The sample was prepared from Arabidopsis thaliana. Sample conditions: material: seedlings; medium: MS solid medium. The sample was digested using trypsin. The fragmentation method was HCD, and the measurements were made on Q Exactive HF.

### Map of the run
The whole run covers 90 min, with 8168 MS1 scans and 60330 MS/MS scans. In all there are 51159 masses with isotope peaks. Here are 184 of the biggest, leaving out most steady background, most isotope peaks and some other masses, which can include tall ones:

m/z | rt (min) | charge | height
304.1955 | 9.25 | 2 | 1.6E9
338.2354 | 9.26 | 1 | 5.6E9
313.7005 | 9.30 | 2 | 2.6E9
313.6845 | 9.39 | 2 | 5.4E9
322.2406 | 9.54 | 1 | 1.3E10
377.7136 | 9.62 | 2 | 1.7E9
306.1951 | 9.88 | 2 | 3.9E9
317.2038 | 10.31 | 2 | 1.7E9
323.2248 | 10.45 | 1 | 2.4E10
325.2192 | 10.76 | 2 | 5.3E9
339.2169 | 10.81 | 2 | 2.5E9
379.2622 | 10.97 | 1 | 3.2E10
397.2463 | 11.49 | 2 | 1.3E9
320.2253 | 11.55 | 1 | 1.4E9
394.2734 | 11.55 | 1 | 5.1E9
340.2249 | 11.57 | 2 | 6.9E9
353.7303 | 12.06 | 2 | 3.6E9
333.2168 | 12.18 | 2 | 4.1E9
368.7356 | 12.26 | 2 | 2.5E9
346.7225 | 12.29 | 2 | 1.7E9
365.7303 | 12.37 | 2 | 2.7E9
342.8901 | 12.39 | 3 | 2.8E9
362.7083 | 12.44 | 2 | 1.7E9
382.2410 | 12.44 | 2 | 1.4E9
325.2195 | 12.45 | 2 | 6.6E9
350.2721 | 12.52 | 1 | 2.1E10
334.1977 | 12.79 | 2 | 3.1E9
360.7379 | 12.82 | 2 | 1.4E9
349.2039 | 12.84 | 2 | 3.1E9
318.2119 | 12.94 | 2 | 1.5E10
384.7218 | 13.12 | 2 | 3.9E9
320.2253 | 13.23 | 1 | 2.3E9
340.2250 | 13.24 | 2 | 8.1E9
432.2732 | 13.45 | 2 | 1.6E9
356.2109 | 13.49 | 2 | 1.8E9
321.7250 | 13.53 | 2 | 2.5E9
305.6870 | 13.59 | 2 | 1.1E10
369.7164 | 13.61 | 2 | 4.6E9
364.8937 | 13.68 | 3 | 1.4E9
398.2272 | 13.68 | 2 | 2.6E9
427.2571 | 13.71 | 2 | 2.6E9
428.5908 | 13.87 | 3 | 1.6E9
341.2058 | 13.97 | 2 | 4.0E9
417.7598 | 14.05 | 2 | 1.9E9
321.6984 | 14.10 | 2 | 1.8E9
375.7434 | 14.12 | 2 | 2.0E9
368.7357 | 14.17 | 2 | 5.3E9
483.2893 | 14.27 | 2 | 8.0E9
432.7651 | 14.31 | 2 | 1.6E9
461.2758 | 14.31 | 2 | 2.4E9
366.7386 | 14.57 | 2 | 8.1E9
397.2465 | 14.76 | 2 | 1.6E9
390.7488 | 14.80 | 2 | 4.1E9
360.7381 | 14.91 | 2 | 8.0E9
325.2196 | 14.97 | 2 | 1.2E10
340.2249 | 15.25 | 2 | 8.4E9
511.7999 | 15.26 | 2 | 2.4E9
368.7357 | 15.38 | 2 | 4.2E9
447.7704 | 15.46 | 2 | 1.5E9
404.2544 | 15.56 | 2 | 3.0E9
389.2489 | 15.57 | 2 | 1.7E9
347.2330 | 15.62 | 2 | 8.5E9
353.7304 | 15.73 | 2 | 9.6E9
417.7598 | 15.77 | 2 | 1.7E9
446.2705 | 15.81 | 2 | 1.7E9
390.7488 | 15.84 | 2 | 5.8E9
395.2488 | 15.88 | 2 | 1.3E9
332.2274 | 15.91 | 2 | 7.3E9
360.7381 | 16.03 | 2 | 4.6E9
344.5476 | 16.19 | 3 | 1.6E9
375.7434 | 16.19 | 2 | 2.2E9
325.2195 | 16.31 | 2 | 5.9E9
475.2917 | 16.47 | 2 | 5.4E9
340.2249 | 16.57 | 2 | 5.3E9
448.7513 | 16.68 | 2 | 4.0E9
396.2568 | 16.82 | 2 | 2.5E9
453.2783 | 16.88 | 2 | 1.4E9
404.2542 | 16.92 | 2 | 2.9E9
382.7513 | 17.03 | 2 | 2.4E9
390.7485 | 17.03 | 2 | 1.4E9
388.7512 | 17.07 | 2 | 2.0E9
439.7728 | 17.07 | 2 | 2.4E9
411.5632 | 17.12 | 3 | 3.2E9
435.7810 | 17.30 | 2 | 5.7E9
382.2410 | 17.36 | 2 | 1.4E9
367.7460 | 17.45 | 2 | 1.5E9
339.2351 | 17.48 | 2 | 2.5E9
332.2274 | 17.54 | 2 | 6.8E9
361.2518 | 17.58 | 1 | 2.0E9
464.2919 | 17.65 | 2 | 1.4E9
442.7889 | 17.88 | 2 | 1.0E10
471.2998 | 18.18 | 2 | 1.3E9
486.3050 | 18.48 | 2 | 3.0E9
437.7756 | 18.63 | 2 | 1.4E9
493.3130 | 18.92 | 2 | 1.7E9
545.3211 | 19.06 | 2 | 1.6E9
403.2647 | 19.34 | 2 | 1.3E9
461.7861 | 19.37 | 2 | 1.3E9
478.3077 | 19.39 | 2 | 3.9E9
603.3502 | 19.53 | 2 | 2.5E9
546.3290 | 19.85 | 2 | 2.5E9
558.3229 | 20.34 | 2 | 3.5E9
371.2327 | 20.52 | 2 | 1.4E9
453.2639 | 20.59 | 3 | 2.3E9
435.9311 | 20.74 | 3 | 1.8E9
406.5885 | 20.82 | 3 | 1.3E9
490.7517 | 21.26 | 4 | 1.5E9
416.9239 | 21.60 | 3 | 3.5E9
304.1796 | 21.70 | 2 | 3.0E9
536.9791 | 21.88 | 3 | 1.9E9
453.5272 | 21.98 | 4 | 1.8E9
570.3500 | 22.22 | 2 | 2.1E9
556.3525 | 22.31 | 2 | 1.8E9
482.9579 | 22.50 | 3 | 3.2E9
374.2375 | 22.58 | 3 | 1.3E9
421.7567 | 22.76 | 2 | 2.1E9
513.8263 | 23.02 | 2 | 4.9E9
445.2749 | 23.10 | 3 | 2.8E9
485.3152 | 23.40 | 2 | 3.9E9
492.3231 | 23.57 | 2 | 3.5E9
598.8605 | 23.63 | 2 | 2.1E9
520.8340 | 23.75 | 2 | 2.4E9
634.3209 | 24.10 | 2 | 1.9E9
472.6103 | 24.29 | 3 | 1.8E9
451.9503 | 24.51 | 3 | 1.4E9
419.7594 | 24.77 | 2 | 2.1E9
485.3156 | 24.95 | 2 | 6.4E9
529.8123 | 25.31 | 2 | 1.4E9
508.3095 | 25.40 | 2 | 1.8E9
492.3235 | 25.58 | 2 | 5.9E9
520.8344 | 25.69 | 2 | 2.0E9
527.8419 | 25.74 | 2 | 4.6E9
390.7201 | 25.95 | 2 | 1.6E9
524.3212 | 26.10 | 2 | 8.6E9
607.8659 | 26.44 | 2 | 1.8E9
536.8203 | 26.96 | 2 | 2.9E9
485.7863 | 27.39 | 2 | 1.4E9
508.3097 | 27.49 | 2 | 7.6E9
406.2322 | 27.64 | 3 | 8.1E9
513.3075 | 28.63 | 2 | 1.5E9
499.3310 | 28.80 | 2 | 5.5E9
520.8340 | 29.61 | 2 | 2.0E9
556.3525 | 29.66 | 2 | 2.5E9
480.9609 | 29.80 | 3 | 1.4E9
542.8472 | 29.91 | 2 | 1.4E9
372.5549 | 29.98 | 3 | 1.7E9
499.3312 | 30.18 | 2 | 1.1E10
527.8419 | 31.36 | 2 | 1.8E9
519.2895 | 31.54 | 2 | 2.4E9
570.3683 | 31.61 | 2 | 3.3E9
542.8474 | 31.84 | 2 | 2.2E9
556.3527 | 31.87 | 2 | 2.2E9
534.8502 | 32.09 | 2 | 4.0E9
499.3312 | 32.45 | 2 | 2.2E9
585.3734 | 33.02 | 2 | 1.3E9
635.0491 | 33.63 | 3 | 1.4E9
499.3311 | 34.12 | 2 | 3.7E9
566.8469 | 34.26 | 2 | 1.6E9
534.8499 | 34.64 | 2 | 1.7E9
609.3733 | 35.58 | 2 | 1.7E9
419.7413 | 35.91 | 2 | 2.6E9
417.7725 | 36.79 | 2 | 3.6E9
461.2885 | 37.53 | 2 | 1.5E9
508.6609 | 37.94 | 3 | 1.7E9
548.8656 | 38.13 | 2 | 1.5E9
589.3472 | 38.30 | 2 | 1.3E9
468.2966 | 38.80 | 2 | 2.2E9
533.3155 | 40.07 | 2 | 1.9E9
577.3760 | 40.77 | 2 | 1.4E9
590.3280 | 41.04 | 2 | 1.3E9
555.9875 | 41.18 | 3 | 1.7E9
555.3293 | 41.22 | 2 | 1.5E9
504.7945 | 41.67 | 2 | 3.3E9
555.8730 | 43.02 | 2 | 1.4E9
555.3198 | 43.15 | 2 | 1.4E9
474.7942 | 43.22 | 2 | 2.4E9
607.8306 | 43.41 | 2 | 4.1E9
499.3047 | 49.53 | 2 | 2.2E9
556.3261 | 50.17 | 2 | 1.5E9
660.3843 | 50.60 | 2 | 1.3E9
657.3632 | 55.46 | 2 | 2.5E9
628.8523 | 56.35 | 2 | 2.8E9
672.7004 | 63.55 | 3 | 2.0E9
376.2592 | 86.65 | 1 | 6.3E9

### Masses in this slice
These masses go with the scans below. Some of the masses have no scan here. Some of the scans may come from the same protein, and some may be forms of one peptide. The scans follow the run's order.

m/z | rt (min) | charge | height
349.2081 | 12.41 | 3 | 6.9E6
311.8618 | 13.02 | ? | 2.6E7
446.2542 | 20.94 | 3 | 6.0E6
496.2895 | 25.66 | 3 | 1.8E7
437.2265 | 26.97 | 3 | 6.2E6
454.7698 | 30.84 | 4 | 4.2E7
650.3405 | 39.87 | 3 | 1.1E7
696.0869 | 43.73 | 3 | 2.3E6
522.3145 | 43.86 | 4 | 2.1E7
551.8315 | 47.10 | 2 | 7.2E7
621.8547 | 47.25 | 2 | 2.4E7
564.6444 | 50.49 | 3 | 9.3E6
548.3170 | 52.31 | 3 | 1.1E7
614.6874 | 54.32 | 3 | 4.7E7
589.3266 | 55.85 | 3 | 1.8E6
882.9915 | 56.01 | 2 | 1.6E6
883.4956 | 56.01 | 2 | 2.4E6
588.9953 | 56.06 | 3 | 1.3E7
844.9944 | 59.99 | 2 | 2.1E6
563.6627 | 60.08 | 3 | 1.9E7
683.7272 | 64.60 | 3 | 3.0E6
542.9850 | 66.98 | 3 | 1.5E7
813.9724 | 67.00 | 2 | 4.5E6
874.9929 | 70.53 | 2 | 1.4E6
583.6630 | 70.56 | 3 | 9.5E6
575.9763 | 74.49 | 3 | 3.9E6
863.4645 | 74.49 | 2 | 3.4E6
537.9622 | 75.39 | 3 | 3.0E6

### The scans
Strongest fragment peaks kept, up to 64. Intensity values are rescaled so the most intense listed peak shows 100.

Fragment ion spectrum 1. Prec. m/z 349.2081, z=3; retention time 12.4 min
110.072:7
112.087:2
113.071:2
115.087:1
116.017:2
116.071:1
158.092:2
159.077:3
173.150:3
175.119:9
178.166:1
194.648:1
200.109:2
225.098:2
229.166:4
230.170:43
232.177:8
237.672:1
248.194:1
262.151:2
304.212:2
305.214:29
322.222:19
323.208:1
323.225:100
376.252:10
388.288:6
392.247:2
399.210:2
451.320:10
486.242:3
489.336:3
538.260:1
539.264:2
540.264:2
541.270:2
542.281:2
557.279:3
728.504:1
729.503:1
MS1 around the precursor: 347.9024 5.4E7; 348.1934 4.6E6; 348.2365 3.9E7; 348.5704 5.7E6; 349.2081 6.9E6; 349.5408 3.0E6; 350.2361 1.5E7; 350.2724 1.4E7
Candidates, best first:
1. [+304.2071]-AIASHSR (prob. 0.90)
Source protein: 24-methylenesterol C-methyltransferase 2 (SMT2, Q39227)
Assignments: 175.119: y1 | 262.151: y2 | 399.210: y3 | 200.109: y3++ | 486.242: y4 | 557.279: y5 | 376.252: b1 | 489.336: b2 | 158.092: y1-NH3 | 539.264: y5-H2O | 110.072: imm. H | 112.087: imm. R-NH3 | 305.214: cleaved tag

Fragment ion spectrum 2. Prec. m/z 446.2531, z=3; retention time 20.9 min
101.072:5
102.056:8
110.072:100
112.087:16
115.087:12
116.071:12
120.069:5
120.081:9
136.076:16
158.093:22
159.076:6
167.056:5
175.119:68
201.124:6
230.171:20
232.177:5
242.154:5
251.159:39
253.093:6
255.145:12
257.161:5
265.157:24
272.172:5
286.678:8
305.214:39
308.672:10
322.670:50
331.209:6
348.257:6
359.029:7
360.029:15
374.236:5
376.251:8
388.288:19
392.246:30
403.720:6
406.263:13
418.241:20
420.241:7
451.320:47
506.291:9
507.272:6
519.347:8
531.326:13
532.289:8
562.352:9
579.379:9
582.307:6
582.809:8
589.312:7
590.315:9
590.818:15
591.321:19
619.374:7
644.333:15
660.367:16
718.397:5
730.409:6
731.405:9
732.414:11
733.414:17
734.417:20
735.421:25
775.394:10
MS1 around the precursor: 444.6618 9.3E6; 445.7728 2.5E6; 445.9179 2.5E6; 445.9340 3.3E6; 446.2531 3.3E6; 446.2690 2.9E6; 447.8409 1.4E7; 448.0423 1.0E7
Candidates, best first:
1. [+304.2071]-TRDEISGVR (prob. 0.99)
Source protein: Pyruvate dehydrogenase E1 component subunit alpha-2, mitochondrial (IAR4, Q8H1Y0) (or a close relative)
Assignments: 175.119: y1 | 331.209: y3 | 418.241: y4 | 531.326: y5 | 660.367: y6 | 775.394: y7 | 406.263: b1 | 403.720: b4++ | 532.289: b7++ | 158.093: y1-NH3 | 257.161: y2-NH3 | 102.056: imm. E | 112.087: imm. R-NH3 | 305.214: cleaved tag

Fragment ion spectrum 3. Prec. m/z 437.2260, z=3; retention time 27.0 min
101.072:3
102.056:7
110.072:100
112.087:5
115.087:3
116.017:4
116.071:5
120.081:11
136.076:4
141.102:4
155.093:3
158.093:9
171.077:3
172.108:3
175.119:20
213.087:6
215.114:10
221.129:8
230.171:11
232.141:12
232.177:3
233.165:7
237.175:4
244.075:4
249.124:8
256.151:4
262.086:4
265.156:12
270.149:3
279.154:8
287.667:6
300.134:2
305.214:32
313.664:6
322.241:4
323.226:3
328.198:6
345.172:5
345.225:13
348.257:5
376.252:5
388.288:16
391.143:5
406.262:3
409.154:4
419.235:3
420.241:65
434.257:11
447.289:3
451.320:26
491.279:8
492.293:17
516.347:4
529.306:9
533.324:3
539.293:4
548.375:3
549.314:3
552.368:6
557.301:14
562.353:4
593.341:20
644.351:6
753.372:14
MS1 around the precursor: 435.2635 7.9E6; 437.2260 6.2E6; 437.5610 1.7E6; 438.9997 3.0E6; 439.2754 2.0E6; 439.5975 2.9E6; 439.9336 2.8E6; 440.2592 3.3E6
Candidates, best first:
1. [+304.2071]-DHC[+57.0215]TFIGR (prob. 0.99)
Source protein: Pyruvate dehydrogenase E1 component subunit alpha-2, mitochondrial (IAR4, Q8H1Y0)
Assignments: 175.119: y1 | 232.141: y2 | 345.225: y3 | 492.293: y4 | 593.341: y5 | 753.372: y6 | 420.241: b1 | 557.301: b2 | 279.154: b2++ | 158.093: y1-NH3 | 215.114: y2-NH3 | 328.198: y3-NH3 | 539.293: b2-H2O | 270.149: b2-H2O++ | 529.306: a2 | 221.129: int TF-CO | 244.075: int C[+57.0215]T-H2O | 249.124: int TF | 262.086: int C[+57.0215]T | 391.143: int C[+57.0215]TF-H2O | 409.154: int C[+57.0215]TF | 110.072: imm. H | 112.087: imm. R-NH3 | 120.081: imm. F | 305.214: cleaved tag

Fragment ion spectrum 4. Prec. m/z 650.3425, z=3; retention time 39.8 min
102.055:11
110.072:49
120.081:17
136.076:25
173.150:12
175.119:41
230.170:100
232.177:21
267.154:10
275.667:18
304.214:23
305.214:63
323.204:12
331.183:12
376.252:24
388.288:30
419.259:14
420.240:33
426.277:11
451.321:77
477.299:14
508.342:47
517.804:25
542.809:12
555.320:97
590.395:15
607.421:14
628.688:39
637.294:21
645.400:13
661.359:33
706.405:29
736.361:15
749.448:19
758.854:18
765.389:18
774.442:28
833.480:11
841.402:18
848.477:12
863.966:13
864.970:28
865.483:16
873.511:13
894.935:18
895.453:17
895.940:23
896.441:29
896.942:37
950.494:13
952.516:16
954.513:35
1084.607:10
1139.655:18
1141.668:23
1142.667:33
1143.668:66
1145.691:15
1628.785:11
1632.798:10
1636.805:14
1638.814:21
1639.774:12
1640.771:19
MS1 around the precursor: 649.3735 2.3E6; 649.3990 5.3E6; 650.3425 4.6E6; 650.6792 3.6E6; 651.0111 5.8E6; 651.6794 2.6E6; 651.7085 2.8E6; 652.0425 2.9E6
Candidates, best first:
1. [+304.2071]-DC[+57.0215]GVESFGADRK[+304.2071] (prob. 0.99)
Source protein: Pyruvate dehydrogenase E1 component subunit alpha-2, mitochondrial (IAR4, Q8H1Y0)
Assignments: 451.321: y1 | 607.421: y2 | 304.214: y2++ | 1084.607: y7 | 542.809: y7++ | 765.389: y11++ | 420.240: b1 | 637.294: b3 | 736.361: b4 | 590.395: y2-NH3 | 833.480: y5-NH3 | 102.055: imm. E | 120.081: imm. F | 305.214: cleaved tag

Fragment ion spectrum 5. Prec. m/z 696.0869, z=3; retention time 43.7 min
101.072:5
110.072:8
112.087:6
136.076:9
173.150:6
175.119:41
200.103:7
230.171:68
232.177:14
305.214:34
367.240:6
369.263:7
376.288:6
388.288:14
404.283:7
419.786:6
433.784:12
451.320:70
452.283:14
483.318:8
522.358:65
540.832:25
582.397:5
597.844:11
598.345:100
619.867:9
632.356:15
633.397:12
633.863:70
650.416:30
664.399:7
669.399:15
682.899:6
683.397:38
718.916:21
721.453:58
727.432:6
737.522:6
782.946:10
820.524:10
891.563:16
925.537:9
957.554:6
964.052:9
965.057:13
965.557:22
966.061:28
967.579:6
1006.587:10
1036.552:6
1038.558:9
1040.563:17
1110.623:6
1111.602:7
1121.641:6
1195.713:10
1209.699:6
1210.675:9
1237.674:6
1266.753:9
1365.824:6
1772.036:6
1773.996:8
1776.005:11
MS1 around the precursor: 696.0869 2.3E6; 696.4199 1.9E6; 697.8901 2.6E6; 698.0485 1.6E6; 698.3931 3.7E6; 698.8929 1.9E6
Candidates, best first:
1. [+304.2071]-K[+304.2071]EVDDAVAQAK[+304.2071] (prob. 0.90)
Source protein: Pyruvate dehydrogenase E1 component subunit alpha-2, mitochondrial (IAR4, Q8H1Y0)
Assignments: 451.320: y1 | 522.358: y2 | 650.416: y3 | 721.453: y4 | 820.524: y5 | 891.563: y6 | 1006.587: y7 | 737.522: b1 | 369.263: b1++ | 433.784: b2++ | 483.318: b3++ | 540.832: b4++ | 598.345: b5++ | 633.863: b6++ | 683.397: b7++ | 718.916: b8++ | 782.946: b9++ | 633.397: y3-NH3 | 200.103: int AQ | 101.072: imm. Q | 305.214: cleaved tag

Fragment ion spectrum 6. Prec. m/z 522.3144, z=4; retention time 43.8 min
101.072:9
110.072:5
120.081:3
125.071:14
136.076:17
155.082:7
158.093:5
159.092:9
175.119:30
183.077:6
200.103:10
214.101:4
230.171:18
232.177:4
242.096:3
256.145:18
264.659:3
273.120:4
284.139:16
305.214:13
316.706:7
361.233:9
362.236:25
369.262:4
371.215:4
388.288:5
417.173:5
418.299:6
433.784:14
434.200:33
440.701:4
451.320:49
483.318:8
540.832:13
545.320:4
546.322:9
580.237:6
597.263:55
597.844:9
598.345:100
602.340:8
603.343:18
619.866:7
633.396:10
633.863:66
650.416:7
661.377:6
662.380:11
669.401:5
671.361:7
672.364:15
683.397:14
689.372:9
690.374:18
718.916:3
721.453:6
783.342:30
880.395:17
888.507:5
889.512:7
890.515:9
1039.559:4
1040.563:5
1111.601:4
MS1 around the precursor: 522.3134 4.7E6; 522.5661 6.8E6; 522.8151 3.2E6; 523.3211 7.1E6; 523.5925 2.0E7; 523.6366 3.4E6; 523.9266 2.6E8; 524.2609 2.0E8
Same neutral mass as scan 5, in a different charge state and at about the same time. Recurring here: scan 5's b4++, b5++, b6++, b7++, b8++, y1, y3 and y4.
Candidates, best first:
1. [+304.2071]-K[+304.2071]EVDDAVAQAK[+304.2071] (prob. 0.99)
Source protein: Pyruvate dehydrogenase E1 component subunit alpha-2, mitochondrial (IAR4, Q8H1Y0)
Assignments: 451.320: y1 | 650.416: y3 | 721.453: y4 | 361.233: y4++ | 369.262: b1++ | 433.784: b2++ | 483.318: b3++ | 540.832: b4++ | 598.345: b5++ | 633.863: b6++ | 683.397: b7++ | 718.916: b8++ | 101.072: imm. Q | 305.214: cleaved tag

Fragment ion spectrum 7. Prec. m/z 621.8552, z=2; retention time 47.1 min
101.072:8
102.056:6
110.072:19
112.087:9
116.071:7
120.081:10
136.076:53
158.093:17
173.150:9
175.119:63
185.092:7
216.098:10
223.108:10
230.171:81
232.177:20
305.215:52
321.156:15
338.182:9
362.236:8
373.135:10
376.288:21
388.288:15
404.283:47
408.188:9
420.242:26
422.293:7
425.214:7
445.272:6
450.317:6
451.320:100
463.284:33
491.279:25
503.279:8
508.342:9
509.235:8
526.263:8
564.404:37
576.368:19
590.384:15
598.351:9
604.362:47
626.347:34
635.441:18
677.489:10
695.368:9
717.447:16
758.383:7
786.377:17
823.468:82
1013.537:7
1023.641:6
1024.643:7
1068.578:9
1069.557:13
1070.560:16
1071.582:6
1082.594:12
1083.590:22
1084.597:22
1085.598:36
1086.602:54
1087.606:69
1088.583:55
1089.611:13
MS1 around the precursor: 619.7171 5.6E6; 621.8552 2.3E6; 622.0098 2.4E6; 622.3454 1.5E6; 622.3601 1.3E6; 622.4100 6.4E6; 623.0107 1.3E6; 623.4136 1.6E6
Candidates, best first:
1. [+304.2071]-DAIITSYR (prob. 0.99)
Source protein: Pyruvate dehydrogenase E1 component subunit alpha-2, mitochondrial (IAR4, Q8H1Y0)
Assignments: 175.119: y1 | 338.182: y2 | 425.214: y3 | 526.263: y4 | 823.468: y7 | 420.242: b1 | 491.279: b2 | 604.362: b3 | 717.447: b4 | 158.093: y1-NH3 | 321.156: y2-NH3 | 408.188: y3-NH3 | 509.235: y4-NH3 | 463.284: a2 | 576.368: a3 | 112.087: imm. R-NH3 | 136.076: imm. Y | 305.215: cleaved tag

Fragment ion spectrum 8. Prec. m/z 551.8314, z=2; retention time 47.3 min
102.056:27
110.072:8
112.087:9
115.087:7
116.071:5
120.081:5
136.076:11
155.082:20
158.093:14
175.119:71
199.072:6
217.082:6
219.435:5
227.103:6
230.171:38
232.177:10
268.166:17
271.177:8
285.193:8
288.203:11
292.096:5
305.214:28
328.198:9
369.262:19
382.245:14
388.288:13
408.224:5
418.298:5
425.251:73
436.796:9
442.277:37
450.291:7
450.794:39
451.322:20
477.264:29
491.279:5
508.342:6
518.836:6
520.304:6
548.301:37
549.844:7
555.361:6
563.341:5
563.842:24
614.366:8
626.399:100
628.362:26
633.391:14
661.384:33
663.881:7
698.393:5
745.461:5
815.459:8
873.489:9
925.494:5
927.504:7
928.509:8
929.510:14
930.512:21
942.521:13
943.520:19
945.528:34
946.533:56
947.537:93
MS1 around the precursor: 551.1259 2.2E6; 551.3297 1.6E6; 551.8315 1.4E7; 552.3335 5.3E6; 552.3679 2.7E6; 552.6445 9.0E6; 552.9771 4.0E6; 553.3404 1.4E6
Candidates, best first:
1. [+304.2071]-GDALPGLR (prob. 0.99)
Source protein: 24-methylenesterol C-methyltransferase 2 (SMT2, Q39227) (or a close relative)
Assignments: 175.119: y1 | 288.203: y2 | 442.277: y4 | 555.361: y5 | 626.399: y6 | 477.264: b2 | 548.301: b3 | 661.384: b4 | 815.459: b6 | 158.093: y1-NH3 | 271.177: y2-NH3 | 328.198: y3-NH3 | 425.251: y4-NH3 | 520.304: a3 | 633.391: a4 | 268.166: int LPG | 112.087: imm. R-NH3 | 305.214: cleaved tag

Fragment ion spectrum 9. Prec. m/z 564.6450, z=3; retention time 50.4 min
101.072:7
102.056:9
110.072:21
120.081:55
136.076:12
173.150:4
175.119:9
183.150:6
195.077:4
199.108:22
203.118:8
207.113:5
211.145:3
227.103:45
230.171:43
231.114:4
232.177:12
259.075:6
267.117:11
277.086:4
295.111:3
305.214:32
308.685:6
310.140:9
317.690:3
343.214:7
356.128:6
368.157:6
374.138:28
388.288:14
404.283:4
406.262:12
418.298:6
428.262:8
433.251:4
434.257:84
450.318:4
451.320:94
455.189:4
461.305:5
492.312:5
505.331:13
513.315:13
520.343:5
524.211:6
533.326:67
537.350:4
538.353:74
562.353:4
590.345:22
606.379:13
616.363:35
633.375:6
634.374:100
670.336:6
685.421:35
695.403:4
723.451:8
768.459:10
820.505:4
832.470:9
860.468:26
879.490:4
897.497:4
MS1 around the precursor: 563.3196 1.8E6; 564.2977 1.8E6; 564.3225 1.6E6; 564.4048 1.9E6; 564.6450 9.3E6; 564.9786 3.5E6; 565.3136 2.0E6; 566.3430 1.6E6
Candidates, best first:
1. [+304.2071]-EVTPEM[+15.9949]FSK[+304.2071] (prob. 0.99)
Source protein: Vesicle-associated protein 1-1 (PVA11, Q8VZ95)
Assignments: 451.320: y1 | 538.353: y2 | 685.421: y3 | 343.214: y3++ | 434.257: b1 | 533.326: b2 | 634.374: b3 | 860.468: b5 | 520.343: y2-H2O | 768.459: y4-CH4SO | 897.497: y5-CH4SO | 616.363: b3-H2O | 406.262: a1 | 505.331: a2 | 606.379: a3 | 832.470: a5 | 199.108: int TP | 227.103: int PE | 259.075: int EM[+15.9949]-H2O | 267.117: int M[+15.9949]F-CO | 277.086: int EM[+15.9949] | 295.111: int M[+15.9949]F | 356.128: int PEM[+15.9949]-H2O | 374.138: int PEM[+15.9949] | 102.056: imm. E | 120.081: imm. F | 305.214: cleaved tag

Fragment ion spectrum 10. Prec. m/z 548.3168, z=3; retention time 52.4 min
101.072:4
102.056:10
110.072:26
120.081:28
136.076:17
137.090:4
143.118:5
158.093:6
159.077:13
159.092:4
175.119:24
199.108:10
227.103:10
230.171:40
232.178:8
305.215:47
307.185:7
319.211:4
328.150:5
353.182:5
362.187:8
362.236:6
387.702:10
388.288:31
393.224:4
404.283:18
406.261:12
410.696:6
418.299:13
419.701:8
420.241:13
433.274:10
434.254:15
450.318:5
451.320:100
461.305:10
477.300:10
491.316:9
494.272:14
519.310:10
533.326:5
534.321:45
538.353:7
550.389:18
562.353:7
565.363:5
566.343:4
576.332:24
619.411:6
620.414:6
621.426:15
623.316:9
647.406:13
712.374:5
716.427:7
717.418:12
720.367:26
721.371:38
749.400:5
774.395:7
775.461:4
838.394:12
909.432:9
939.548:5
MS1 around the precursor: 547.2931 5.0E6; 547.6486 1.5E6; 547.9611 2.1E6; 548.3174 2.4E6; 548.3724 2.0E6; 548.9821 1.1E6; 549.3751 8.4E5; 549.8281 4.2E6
Candidates, best first:
1. [+304.2071]-VDGM[+15.9949]DALAVK[+304.2071] (prob. 0.99)
Source protein: Pyruvate dehydrogenase E1 component subunit alpha-2, mitochondrial (IAR4, Q8H1Y0)
Assignments: 451.320: y1 | 550.389: y2 | 621.426: y3 | 404.283: b1 | 519.310: b2 | 576.332: b3 | 838.394: b5 | 909.432: b6 | 774.395: b5-CH4SO | 491.316: a2 | 305.215: cleaved tag

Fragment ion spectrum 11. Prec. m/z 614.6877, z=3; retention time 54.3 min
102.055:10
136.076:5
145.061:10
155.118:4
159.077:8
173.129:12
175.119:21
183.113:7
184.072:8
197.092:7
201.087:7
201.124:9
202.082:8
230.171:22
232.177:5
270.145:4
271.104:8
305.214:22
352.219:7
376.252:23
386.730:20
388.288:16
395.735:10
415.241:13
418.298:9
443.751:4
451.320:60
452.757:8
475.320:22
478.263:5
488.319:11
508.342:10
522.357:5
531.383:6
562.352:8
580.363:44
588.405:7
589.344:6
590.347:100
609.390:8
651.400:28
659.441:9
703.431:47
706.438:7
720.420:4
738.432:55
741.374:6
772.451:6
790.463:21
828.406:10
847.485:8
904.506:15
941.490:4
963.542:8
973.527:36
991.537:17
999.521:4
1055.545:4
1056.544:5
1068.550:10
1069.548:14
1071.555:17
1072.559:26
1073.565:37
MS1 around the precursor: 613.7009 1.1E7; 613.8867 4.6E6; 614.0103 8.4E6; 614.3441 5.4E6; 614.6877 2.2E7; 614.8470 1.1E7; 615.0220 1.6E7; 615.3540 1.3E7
Candidates, best first:
1. [+304.2071]-AVDLSGGSISAEK[+304.2071] (prob. 0.99)
Source protein: 24-methylenesterol C-methyltransferase 2 (SMT2, Q39227)
Assignments: 451.320: y1 | 580.363: y2 | 651.400: y3 | 738.432: y4 | 376.252: b1 | 475.320: b2 | 590.347: b3 | 703.431: b4 | 790.463: b5 | 847.485: b6 | 904.506: b7 | 991.537: b8 | 720.420: y4-H2O | 772.451: b5-H2O | 973.527: b8-H2O | 562.352: a3 | 963.542: a8 | 145.061: int SG | 159.077: int SA | 173.129: int LS-CO | 183.113: int LS-H2O | 184.072: int SGG-H2O | 201.087: int AE | 201.124: int LS | 202.082: int SGG | 102.055: imm. E | 305.214: cleaved tag

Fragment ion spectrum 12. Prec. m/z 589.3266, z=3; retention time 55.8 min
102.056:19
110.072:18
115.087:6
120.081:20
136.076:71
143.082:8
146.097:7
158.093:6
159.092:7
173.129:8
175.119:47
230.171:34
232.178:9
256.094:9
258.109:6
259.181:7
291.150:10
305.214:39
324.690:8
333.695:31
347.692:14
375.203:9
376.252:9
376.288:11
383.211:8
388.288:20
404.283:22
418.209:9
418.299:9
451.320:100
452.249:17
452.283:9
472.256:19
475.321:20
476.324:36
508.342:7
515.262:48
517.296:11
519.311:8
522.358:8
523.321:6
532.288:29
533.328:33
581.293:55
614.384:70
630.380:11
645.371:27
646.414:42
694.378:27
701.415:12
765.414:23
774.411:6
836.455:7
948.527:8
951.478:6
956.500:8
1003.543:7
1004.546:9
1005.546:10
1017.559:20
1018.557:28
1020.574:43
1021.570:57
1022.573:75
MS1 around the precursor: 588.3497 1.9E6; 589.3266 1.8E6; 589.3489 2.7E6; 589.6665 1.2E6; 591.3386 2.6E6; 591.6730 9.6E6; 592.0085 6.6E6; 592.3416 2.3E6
Candidates, best first:
1. [+304.2071]-M[+15.9949]EIAADSLYK[+304.2071] via the M+1 peak (prob. 0.99)
Source protein: Pyruvate dehydrogenase E1 component subunit alpha-2, mitochondrial (IAR4, Q8H1Y0) (or a close relative)
Assignments: 451.320: y1 | 614.384: y2 | 452.249: b1 | 581.293: b2 | 694.378: b3 | 765.414: b4 | 836.455: b5 | 951.478: b6 | 517.296: b2-CH4SO | 630.380: b3-CH4SO | 701.415: b4-CH4SO | 258.109: int AAD | 102.056: imm. E | 136.076: imm. Y | 305.214: cleaved tag

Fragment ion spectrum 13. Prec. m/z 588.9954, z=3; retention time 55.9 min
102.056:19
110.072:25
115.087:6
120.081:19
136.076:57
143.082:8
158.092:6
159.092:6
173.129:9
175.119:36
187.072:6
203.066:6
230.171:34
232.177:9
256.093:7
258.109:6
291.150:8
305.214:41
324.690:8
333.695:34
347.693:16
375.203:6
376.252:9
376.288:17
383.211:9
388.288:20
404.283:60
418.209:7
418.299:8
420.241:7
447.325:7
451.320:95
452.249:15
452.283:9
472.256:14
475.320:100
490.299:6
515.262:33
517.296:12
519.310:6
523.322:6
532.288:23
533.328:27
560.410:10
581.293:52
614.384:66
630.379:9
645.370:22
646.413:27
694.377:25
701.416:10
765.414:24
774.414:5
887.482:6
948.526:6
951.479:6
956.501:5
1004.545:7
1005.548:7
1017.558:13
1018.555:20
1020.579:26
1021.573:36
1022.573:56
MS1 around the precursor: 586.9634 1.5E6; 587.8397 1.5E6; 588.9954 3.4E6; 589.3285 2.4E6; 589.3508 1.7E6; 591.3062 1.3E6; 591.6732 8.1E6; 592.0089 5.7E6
Candidates, best first:
1. [+304.2071]-M[+15.9949]EIAADSLYK[+304.2071] (prob. 0.99)
Source protein: Pyruvate dehydrogenase E1 component subunit alpha-2, mitochondrial (IAR4, Q8H1Y0) (or a close relative)
Assignments: 451.320: y1 | 614.384: y2 | 452.249: b1 | 581.293: b2 | 694.377: b3 | 765.414: b4 | 951.479: b6 | 517.296: b2-CH4SO | 630.379: b3-CH4SO | 701.416: b4-CH4SO | 887.482: b6-CH4SO | 258.109: int AAD | 102.056: imm. E | 136.076: imm. Y | 305.214: cleaved tag

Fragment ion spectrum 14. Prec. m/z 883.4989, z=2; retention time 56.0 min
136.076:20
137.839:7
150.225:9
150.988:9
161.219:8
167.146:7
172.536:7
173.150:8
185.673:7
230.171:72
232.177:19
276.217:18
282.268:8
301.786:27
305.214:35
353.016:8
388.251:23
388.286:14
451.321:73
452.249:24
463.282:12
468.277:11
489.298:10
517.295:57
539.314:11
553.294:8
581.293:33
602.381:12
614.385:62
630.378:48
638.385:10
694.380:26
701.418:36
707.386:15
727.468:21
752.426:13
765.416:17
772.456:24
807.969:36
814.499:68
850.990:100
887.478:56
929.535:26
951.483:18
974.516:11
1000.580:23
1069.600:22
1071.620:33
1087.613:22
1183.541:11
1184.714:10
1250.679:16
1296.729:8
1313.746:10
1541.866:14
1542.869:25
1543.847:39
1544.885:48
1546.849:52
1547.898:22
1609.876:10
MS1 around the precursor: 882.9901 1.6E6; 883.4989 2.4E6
Candidates, best first:
1. [+304.2071]-M[+15.9949]EIAADSLYK[+304.2071] via the M+1 peak (prob. 0.90)
Source protein: Pyruvate dehydrogenase E1 component subunit alpha-2, mitochondrial (IAR4, Q8H1Y0) (or a close relative)
Assignments: 451.321: y1 | 614.385: y2 | 727.468: y3 | 814.499: y4 | 929.535: y5 | 1000.580: y6 | 1071.620: y7 | 1313.746: y9 | 452.249: b1 | 581.293: b2 | 694.380: b3 | 765.416: b4 | 951.483: b6 | 517.295: b2-CH4SO | 630.378: b3-CH4SO | 701.418: b4-CH4SO | 772.456: b5-CH4SO | 887.478: b6-CH4SO | 974.516: b7-CH4SO | 553.294: a2 | 850.990: prec-CH4SO++ | 136.076: imm. Y | 305.214: cleaved tag

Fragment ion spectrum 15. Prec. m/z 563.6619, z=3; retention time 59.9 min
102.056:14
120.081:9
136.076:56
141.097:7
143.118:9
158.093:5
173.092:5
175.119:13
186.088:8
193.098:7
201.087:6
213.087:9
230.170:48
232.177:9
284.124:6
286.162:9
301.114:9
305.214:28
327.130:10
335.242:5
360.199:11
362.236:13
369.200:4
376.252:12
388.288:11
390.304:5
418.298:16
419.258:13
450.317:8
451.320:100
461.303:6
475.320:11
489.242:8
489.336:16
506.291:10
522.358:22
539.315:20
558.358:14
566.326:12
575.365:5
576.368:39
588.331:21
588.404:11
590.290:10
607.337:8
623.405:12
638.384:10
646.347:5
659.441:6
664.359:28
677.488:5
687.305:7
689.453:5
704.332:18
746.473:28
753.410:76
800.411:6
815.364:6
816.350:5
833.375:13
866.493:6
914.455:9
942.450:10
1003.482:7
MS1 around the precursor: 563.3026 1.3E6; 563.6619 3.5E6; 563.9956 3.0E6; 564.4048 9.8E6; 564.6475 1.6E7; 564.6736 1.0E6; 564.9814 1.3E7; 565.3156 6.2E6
Candidates, best first:
1. [+304.2071]-AYVDIAETAK[+304.2071] (prob. 0.99)
Source protein: 24-methylenesterol C-methyltransferase 2 (SMT2, Q39227)
Assignments: 451.320: y1 | 522.358: y2 | 623.405: y3 | 376.252: b1 | 539.315: b2 | 638.384: b3 | 753.410: b4 | 866.493: b5 | 102.056: imm. E | 136.076: imm. Y | 305.214: cleaved tag
Probable second peptide in the scan: [+304.2071]-LASIGLENTEANR, 3+, precursor 564.65. Ions: 175.119: y1 | 360.199: y3 | 489.242: y4 | 489.336: b2 | 576.368: b3 | 590.290: y5 | 689.453: b4 | 704.332: y6 | 746.473: b5 | 833.375: y7 | 1003.482: y9

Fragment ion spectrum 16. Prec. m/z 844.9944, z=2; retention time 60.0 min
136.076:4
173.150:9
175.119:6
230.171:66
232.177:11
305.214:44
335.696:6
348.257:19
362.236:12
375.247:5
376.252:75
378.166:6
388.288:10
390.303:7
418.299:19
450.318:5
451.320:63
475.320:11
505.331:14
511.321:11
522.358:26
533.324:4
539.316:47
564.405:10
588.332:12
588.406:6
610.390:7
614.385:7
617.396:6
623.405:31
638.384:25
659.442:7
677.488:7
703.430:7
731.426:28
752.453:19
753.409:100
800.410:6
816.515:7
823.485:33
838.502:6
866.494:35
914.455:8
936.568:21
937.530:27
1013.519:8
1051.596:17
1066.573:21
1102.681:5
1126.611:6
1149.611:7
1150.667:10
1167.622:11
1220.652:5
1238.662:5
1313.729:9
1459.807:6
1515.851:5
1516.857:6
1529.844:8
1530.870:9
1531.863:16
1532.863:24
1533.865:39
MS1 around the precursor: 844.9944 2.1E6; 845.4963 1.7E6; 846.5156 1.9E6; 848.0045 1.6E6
The same neutral mass as scan 15, in a different charge state and at about the same time. The peaks in common include scan 15's b1, b2, b3, b4, b5, y1, y2 and y3.
Candidates, best first:
1. [+304.2071]-AYVDIAETAK[+304.2071] (prob. 0.99)
Source protein: 24-methylenesterol C-methyltransferase 2 (SMT2, Q39227)
Assignments: 451.320: y1 | 522.358: y2 | 623.405: y3 | 752.453: y4 | 823.485: y5 | 936.568: y6 | 1051.596: y7 | 1150.667: y8 | 1313.729: y9 | 376.252: b1 | 539.316: b2 | 638.384: b3 | 753.409: b4 | 866.494: b5 | 937.530: b6 | 1066.573: b7 | 1167.622: b8 | 1238.662: b9 | 505.331: y2-NH3 | 1149.611: b8-H2O | 1220.652: b9-H2O | 348.257: a1 | 511.321: a2 | 610.390: a3 | 838.502: a5 | 378.166: int YVD | 136.076: imm. Y | 305.214: cleaved tag

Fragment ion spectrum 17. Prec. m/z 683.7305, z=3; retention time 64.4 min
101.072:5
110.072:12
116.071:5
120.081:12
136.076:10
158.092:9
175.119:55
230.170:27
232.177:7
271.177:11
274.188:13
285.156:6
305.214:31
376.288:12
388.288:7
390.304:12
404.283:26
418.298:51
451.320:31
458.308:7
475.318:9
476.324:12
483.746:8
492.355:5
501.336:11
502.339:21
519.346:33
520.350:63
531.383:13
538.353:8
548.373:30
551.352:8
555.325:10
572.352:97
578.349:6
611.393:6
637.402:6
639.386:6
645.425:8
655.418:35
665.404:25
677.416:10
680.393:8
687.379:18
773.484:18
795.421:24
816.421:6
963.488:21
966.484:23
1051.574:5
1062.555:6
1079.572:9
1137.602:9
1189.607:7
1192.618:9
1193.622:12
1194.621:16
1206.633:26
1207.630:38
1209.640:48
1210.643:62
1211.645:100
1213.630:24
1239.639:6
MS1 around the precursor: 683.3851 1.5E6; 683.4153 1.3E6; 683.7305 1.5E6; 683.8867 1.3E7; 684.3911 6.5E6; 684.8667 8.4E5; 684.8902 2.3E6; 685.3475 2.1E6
Candidates, best first:
1. [+304.2071]-LINQLAEGNDQPK[+304.2071] via the M+1 peak (prob. 0.60)
2. something unlisted (prob. 0.40)
Source protein: AT4g12340/T4C9_180 (At4g12340, Q9STH7), if the peptide is right
Assignments: 451.320: y1 | 548.373: y2 | 418.298: b1 | 531.383: b2 | 645.425: b3 | 773.484: b4 | 390.304: a1 | 101.072: imm. Q | 305.214: cleaved tag

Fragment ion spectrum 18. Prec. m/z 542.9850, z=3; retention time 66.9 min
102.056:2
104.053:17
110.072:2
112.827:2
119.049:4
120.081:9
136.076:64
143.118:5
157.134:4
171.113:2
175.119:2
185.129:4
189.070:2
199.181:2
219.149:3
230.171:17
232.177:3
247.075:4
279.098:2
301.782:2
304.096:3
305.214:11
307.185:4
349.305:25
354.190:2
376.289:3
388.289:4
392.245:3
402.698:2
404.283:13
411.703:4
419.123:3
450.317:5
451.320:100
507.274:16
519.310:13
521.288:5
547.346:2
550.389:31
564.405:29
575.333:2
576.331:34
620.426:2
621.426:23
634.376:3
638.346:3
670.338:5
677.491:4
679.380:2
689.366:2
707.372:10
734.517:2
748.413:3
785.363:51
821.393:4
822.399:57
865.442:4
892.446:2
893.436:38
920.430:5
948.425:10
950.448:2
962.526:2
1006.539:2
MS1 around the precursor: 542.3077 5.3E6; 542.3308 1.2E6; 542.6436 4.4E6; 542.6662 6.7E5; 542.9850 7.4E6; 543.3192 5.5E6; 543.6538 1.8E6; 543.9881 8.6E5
Against scan 10, the neutral mass is about 16.00 Da lighter. Recurring here: scan 10's b1, b2, b3, y1, y2 and y3. Shifted by that mass: scan 10's b5 to 822.399, b6 to 893.436.
Candidates, best first:
1. [+304.2071]-VDGMDALAVK[+304.2071] (prob. 0.99)
Source protein: Pyruvate dehydrogenase E1 component subunit alpha-2, mitochondrial (IAR4, Q8H1Y0)
Assignments: 451.320: y1 | 550.389: y2 | 621.426: y3 | 734.517: y4 | 404.283: b1 | 519.310: b2 | 576.331: b3 | 707.372: b4 | 822.399: b5 | 893.436: b6 | 689.366: b4-H2O | 376.289: a1 | 679.380: a4 | 865.442: a6 | 143.118: int AV-CO | 157.134: int AL-CO | 171.113: int AV | 185.129: int AL | 189.070: int GM | 247.075: int MD | 304.096: int DGM | 419.123: int DGMD | 104.053: imm. M | 305.214: cleaved tag

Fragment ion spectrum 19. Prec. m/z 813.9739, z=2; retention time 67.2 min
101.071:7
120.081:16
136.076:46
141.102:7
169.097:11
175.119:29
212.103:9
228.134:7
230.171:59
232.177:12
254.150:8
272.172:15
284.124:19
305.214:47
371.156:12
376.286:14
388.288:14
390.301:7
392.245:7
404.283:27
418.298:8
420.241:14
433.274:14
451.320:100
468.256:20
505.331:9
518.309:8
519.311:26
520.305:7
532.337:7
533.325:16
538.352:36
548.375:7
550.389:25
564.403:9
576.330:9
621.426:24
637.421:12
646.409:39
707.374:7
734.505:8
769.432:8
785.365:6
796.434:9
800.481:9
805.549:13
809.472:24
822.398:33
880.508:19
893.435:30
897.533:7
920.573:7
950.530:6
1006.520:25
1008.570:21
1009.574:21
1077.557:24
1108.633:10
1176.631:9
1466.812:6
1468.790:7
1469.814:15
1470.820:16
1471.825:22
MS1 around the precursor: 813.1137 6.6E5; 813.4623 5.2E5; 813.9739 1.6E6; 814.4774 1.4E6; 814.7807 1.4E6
The same neutral mass as scan 18, at another charge and at about the same time. Shared peaks include that scan's b3, b4, b5, b6, y1, y2, y3 and y4.
Candidates, best first:
1. [+304.2071]-VDGMDALAVK[+304.2071] (prob. 0.99)
Source protein: Pyruvate dehydrogenase E1 component subunit alpha-2, mitochondrial (IAR4, Q8H1Y0)
Assignments: 451.320: y1 | 550.389: y2 | 621.426: y3 | 734.505: y4 | 805.549: y5 | 920.573: y6 | 1108.633: y8 | 404.283: b1 | 519.311: b2 | 576.330: b3 | 707.374: b4 | 822.398: b5 | 893.435: b6 | 1006.520: b7 | 1077.557: b8 | 1176.631: b9 | 376.286: a1 | 305.214: cleaved tag

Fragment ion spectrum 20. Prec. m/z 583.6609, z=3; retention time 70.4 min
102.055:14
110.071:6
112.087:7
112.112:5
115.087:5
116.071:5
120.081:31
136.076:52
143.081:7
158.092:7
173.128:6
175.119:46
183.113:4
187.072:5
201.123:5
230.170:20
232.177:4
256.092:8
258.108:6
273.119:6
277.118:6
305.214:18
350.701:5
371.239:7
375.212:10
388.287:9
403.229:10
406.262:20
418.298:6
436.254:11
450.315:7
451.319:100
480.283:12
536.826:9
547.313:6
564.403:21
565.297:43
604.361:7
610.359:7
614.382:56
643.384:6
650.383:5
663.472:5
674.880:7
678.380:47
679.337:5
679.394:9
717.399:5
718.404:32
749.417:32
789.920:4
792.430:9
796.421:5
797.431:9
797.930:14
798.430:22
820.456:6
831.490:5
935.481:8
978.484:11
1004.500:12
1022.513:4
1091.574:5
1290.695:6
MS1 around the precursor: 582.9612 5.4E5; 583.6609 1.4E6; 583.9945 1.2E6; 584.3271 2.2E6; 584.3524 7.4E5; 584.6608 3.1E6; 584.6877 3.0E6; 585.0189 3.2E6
Relative to scan 13, the neutral mass is about 16.00 Da lighter. The peaks in common include that scan's y1 and y2. Moved by the same mass: scan 13's b1 to 436.254, b2 to 565.297, b3 to 678.380, b4 to 749.417, b6 to 935.481.
Candidates, best first:
1. [+304.2071]-MEIAADSLYK[+304.2071] (prob. 0.99)
Source protein: Pyruvate dehydrogenase E1 component subunit alpha-2, mitochondrial (IAR4, Q8H1Y0) (or a close relative)
Assignments: 451.319: y1 | 614.382: y2 | 436.254: b1 | 565.297: b2 | 678.380: b3 | 749.417: b4 | 820.456: b5 | 935.481: b6 | 1022.513: b7 | 1004.500: b7-H2O | 650.383: a3 | 115.087: int AA-CO | 143.081: int AA | 173.128: int SL-CO | 183.113: int SL-H2O | 187.072: int AD | 201.123: int SL | 258.108: int AAD | 102.055: imm. E | 136.076: imm. Y | 305.214: cleaved tag
Probable second peptide in the scan: [+304.2071]-RAQLGEIFELDR, 3+, precursor 584.33. Ions: 175.119: y1 | 403.229: y3 | 679.337: y5 | 978.484: y8 | 1091.574: y9

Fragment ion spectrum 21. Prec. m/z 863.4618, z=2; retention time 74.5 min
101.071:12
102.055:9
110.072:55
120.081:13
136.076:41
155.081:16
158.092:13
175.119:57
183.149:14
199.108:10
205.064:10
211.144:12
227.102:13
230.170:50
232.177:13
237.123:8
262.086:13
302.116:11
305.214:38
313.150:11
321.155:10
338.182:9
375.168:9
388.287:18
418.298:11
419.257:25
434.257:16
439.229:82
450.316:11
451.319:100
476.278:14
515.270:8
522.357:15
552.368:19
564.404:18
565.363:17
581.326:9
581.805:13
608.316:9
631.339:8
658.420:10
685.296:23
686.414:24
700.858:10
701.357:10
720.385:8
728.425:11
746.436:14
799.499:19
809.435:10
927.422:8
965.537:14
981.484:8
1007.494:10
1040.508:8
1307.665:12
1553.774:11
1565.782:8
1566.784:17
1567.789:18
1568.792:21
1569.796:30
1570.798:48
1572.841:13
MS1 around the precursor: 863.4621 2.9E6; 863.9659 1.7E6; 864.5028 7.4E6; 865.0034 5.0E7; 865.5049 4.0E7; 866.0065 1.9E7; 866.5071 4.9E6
Candidates, best first:
1. [+304.2071]-NGPIILEMDTYR (prob. 0.99)
Source protein: Pyruvate dehydrogenase E1 component subunit alpha-2, mitochondrial (IAR4, Q8H1Y0)
Assignments: 175.119: y1 | 338.182: y2 | 439.229: y3 | 685.296: y5 | 927.422: y7 | 1040.508: y8 | 1307.665: y11 | 419.257: b1 | 476.278: b2 | 686.414: b4 | 799.499: b5 | 158.092: y1-NH3 | 321.155: y2-NH3 | 658.420: a4 | 102.055: imm. E | 136.076: imm. Y | 305.214: cleaved tag

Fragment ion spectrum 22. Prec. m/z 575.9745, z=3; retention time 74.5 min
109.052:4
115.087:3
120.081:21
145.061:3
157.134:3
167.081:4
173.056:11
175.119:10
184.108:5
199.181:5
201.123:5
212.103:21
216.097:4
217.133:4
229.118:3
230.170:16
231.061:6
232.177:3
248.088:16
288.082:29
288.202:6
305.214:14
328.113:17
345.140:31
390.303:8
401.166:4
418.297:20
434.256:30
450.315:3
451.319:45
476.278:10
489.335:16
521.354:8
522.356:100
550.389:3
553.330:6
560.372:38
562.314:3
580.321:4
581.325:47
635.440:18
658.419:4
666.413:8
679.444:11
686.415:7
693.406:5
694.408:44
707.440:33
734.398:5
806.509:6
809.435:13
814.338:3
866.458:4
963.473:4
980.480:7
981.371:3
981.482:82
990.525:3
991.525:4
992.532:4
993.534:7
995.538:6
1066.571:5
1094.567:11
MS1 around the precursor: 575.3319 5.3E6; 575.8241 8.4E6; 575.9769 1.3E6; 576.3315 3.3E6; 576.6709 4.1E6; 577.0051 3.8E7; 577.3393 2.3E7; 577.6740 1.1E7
Candidates, best first:
1. [+304.2071]-NGPIILEMDTYR (prob. 0.45)
2. something unlisted (prob. 0.55)
Source protein: Pyruvate dehydrogenase E1 component subunit alpha-2, mitochondrial (IAR4, Q8H1Y0), if the peptide is right
Assignments: 175.119: y1 | 814.338: y6 | 476.278: b2 | 686.415: b4 | 658.419: a4 | 305.214: cleaved tag

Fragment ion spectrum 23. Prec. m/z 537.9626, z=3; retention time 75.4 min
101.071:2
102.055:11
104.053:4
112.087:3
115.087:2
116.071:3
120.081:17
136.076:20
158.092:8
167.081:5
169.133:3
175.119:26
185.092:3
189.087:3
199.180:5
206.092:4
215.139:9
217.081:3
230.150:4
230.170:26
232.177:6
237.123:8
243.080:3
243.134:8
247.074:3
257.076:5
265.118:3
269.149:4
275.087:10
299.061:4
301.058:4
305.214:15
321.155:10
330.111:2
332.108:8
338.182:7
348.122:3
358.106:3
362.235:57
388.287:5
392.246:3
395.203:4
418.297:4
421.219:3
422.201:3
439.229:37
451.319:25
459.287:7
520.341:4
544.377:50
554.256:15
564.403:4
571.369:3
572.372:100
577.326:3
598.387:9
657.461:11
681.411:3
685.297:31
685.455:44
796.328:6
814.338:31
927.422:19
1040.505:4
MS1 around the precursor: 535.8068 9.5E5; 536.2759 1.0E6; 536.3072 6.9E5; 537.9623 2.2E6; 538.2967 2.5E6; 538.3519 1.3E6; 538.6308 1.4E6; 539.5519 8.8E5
Against scan 21, this peptide measures about 114.04 Da lighter. Shared peaks include scan 21's y1, y2, y3, y5, y7 and y8. Shifted by that mass: scan 21's b2 to 362.235 (b1 here), b4 to 572.372 (b3 here), b5 to 685.455 (b4 here).
Candidates, best first:
1. [+304.2071]-GPIILEMDTYR (prob. 0.99)
Source protein: Pyruvate dehydrogenase E1 component subunit alpha-2, mitochondrial (IAR4, Q8H1Y0) (or a close relative)
Assignments: 175.119: y1 | 338.182: y2 | 439.229: y3 | 554.256: y4 | 685.297: y5 | 814.338: y6 | 927.422: y7 | 1040.505: y8 | 362.235: b1 | 459.287: b2 | 572.372: b3 | 685.455: b4 | 158.092: y1-NH3 | 321.155: y2-NH3 | 421.219: y3-H2O | 422.201: y3-NH3 | 796.328: y6-H2O | 544.377: a3 | 657.461: a4 | 189.087: int DT-CO | 215.139: int LE-CO | 217.081: int DT | 237.123: int TY-CO | 243.134: int LE | 247.074: int MD | 265.118: int TY | 330.111: int MDT-H2O | 348.122: int MDT | 102.055: imm. E | 104.053: imm. M | 112.087: imm. R-NH3 | 136.076: imm. Y | 305.214: cleaved tag

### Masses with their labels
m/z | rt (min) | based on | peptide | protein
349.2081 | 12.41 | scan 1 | [+304.2071]-AIASHSR | SMT2
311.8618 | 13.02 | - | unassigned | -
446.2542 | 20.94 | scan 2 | [+304.2071]-TRDEISGVR | IAR4 (or a close relative)
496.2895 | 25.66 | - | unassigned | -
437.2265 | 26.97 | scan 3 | [+304.2071]-DHC[+57.0215]TFIGR | IAR4
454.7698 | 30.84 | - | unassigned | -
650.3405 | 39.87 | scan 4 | [+304.2071]-DC[+57.0215]GVESFGADRK[+304.2071] | IAR4
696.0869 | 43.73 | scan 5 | [+304.2071]-K[+304.2071]EVDDAVAQAK[+304.2071] | IAR4
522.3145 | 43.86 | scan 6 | [+304.2071]-K[+304.2071]EVDDAVAQAK[+304.2071] | IAR4
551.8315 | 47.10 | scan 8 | [+304.2071]-GDALPGLR | SMT2 (or a close relative)
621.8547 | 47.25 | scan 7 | [+304.2071]-DAIITSYR | IAR4
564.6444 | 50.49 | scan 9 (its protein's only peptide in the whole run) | [+304.2071]-EVTPEM[+15.9949]FSK[+304.2071] | PVA11 (rests on one peptide)
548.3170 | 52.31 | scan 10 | [+304.2071]-VDGM[+15.9949]DALAVK[+304.2071] | IAR4
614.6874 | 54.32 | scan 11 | [+304.2071]-AVDLSGGSISAEK[+304.2071] | SMT2
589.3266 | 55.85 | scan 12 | [+304.2071]-M[+15.9949]EIAADSLYK[+304.2071] via the M+1 peak | IAR4 (or a close relative)
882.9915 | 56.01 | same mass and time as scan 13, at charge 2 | [+304.2071]-M[+15.9949]EIAADSLYK[+304.2071] | IAR4 (or a close relative)
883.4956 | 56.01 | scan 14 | [+304.2071]-M[+15.9949]EIAADSLYK[+304.2071] via the M+1 peak | IAR4 (or a close relative)
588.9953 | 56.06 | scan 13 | [+304.2071]-M[+15.9949]EIAADSLYK[+304.2071] | IAR4 (or a close relative)
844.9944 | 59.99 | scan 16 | [+304.2071]-AYVDIAETAK[+304.2071] | SMT2
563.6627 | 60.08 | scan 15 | [+304.2071]-AYVDIAETAK[+304.2071] | SMT2
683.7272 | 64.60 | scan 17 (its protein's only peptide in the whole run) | [+304.2071]-LINQLAEGNDQPK[+304.2071] via the M+1 peak (uncertain) | AT4g12340/T4C9_180 (Q9STH7), if the peptide is right (rests on one peptide)
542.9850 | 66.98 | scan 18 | [+304.2071]-VDGMDALAVK[+304.2071] | IAR4
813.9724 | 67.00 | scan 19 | [+304.2071]-VDGMDALAVK[+304.2071] | IAR4
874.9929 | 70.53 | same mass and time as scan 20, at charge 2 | [+304.2071]-MEIAADSLYK[+304.2071] | IAR4 (or a close relative)
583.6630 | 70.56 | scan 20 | [+304.2071]-MEIAADSLYK[+304.2071] | IAR4 (or a close relative)
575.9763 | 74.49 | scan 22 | [+304.2071]-NGPIILEMDTYR (only a guess) | IAR4, if the peptide is right
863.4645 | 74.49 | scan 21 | [+304.2071]-NGPIILEMDTYR | IAR4
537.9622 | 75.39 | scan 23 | [+304.2071]-GPIILEMDTYR | IAR4 (or a close relative)

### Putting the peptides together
- Scans 1, 8, 11, 15 and 16: 4 peptides of 24-methylenesterol C-methyltransferase 2 (SMT2, Q39227). These scans cover residues 34-46, 140-146 and 252-269 of its 361 residues. 1 of the peptides could also come from a close relative.
- Scans 2, 3, 4, 5, 6, 7, 10, 12, 13, 14, 18, 19, 20, 21 and 23: 9 peptides of Pyruvate dehydrogenase E1 component subunit alpha-2, mitochondrial (IAR4, Q8H1Y0). These scans cover residues 76-85, 114-129, 258-267, 280-291, 306-314, 347-357 and 375-386 of its 393 residues. 3 of the peptides could also come from a close relative. Scan 22 may belong here too.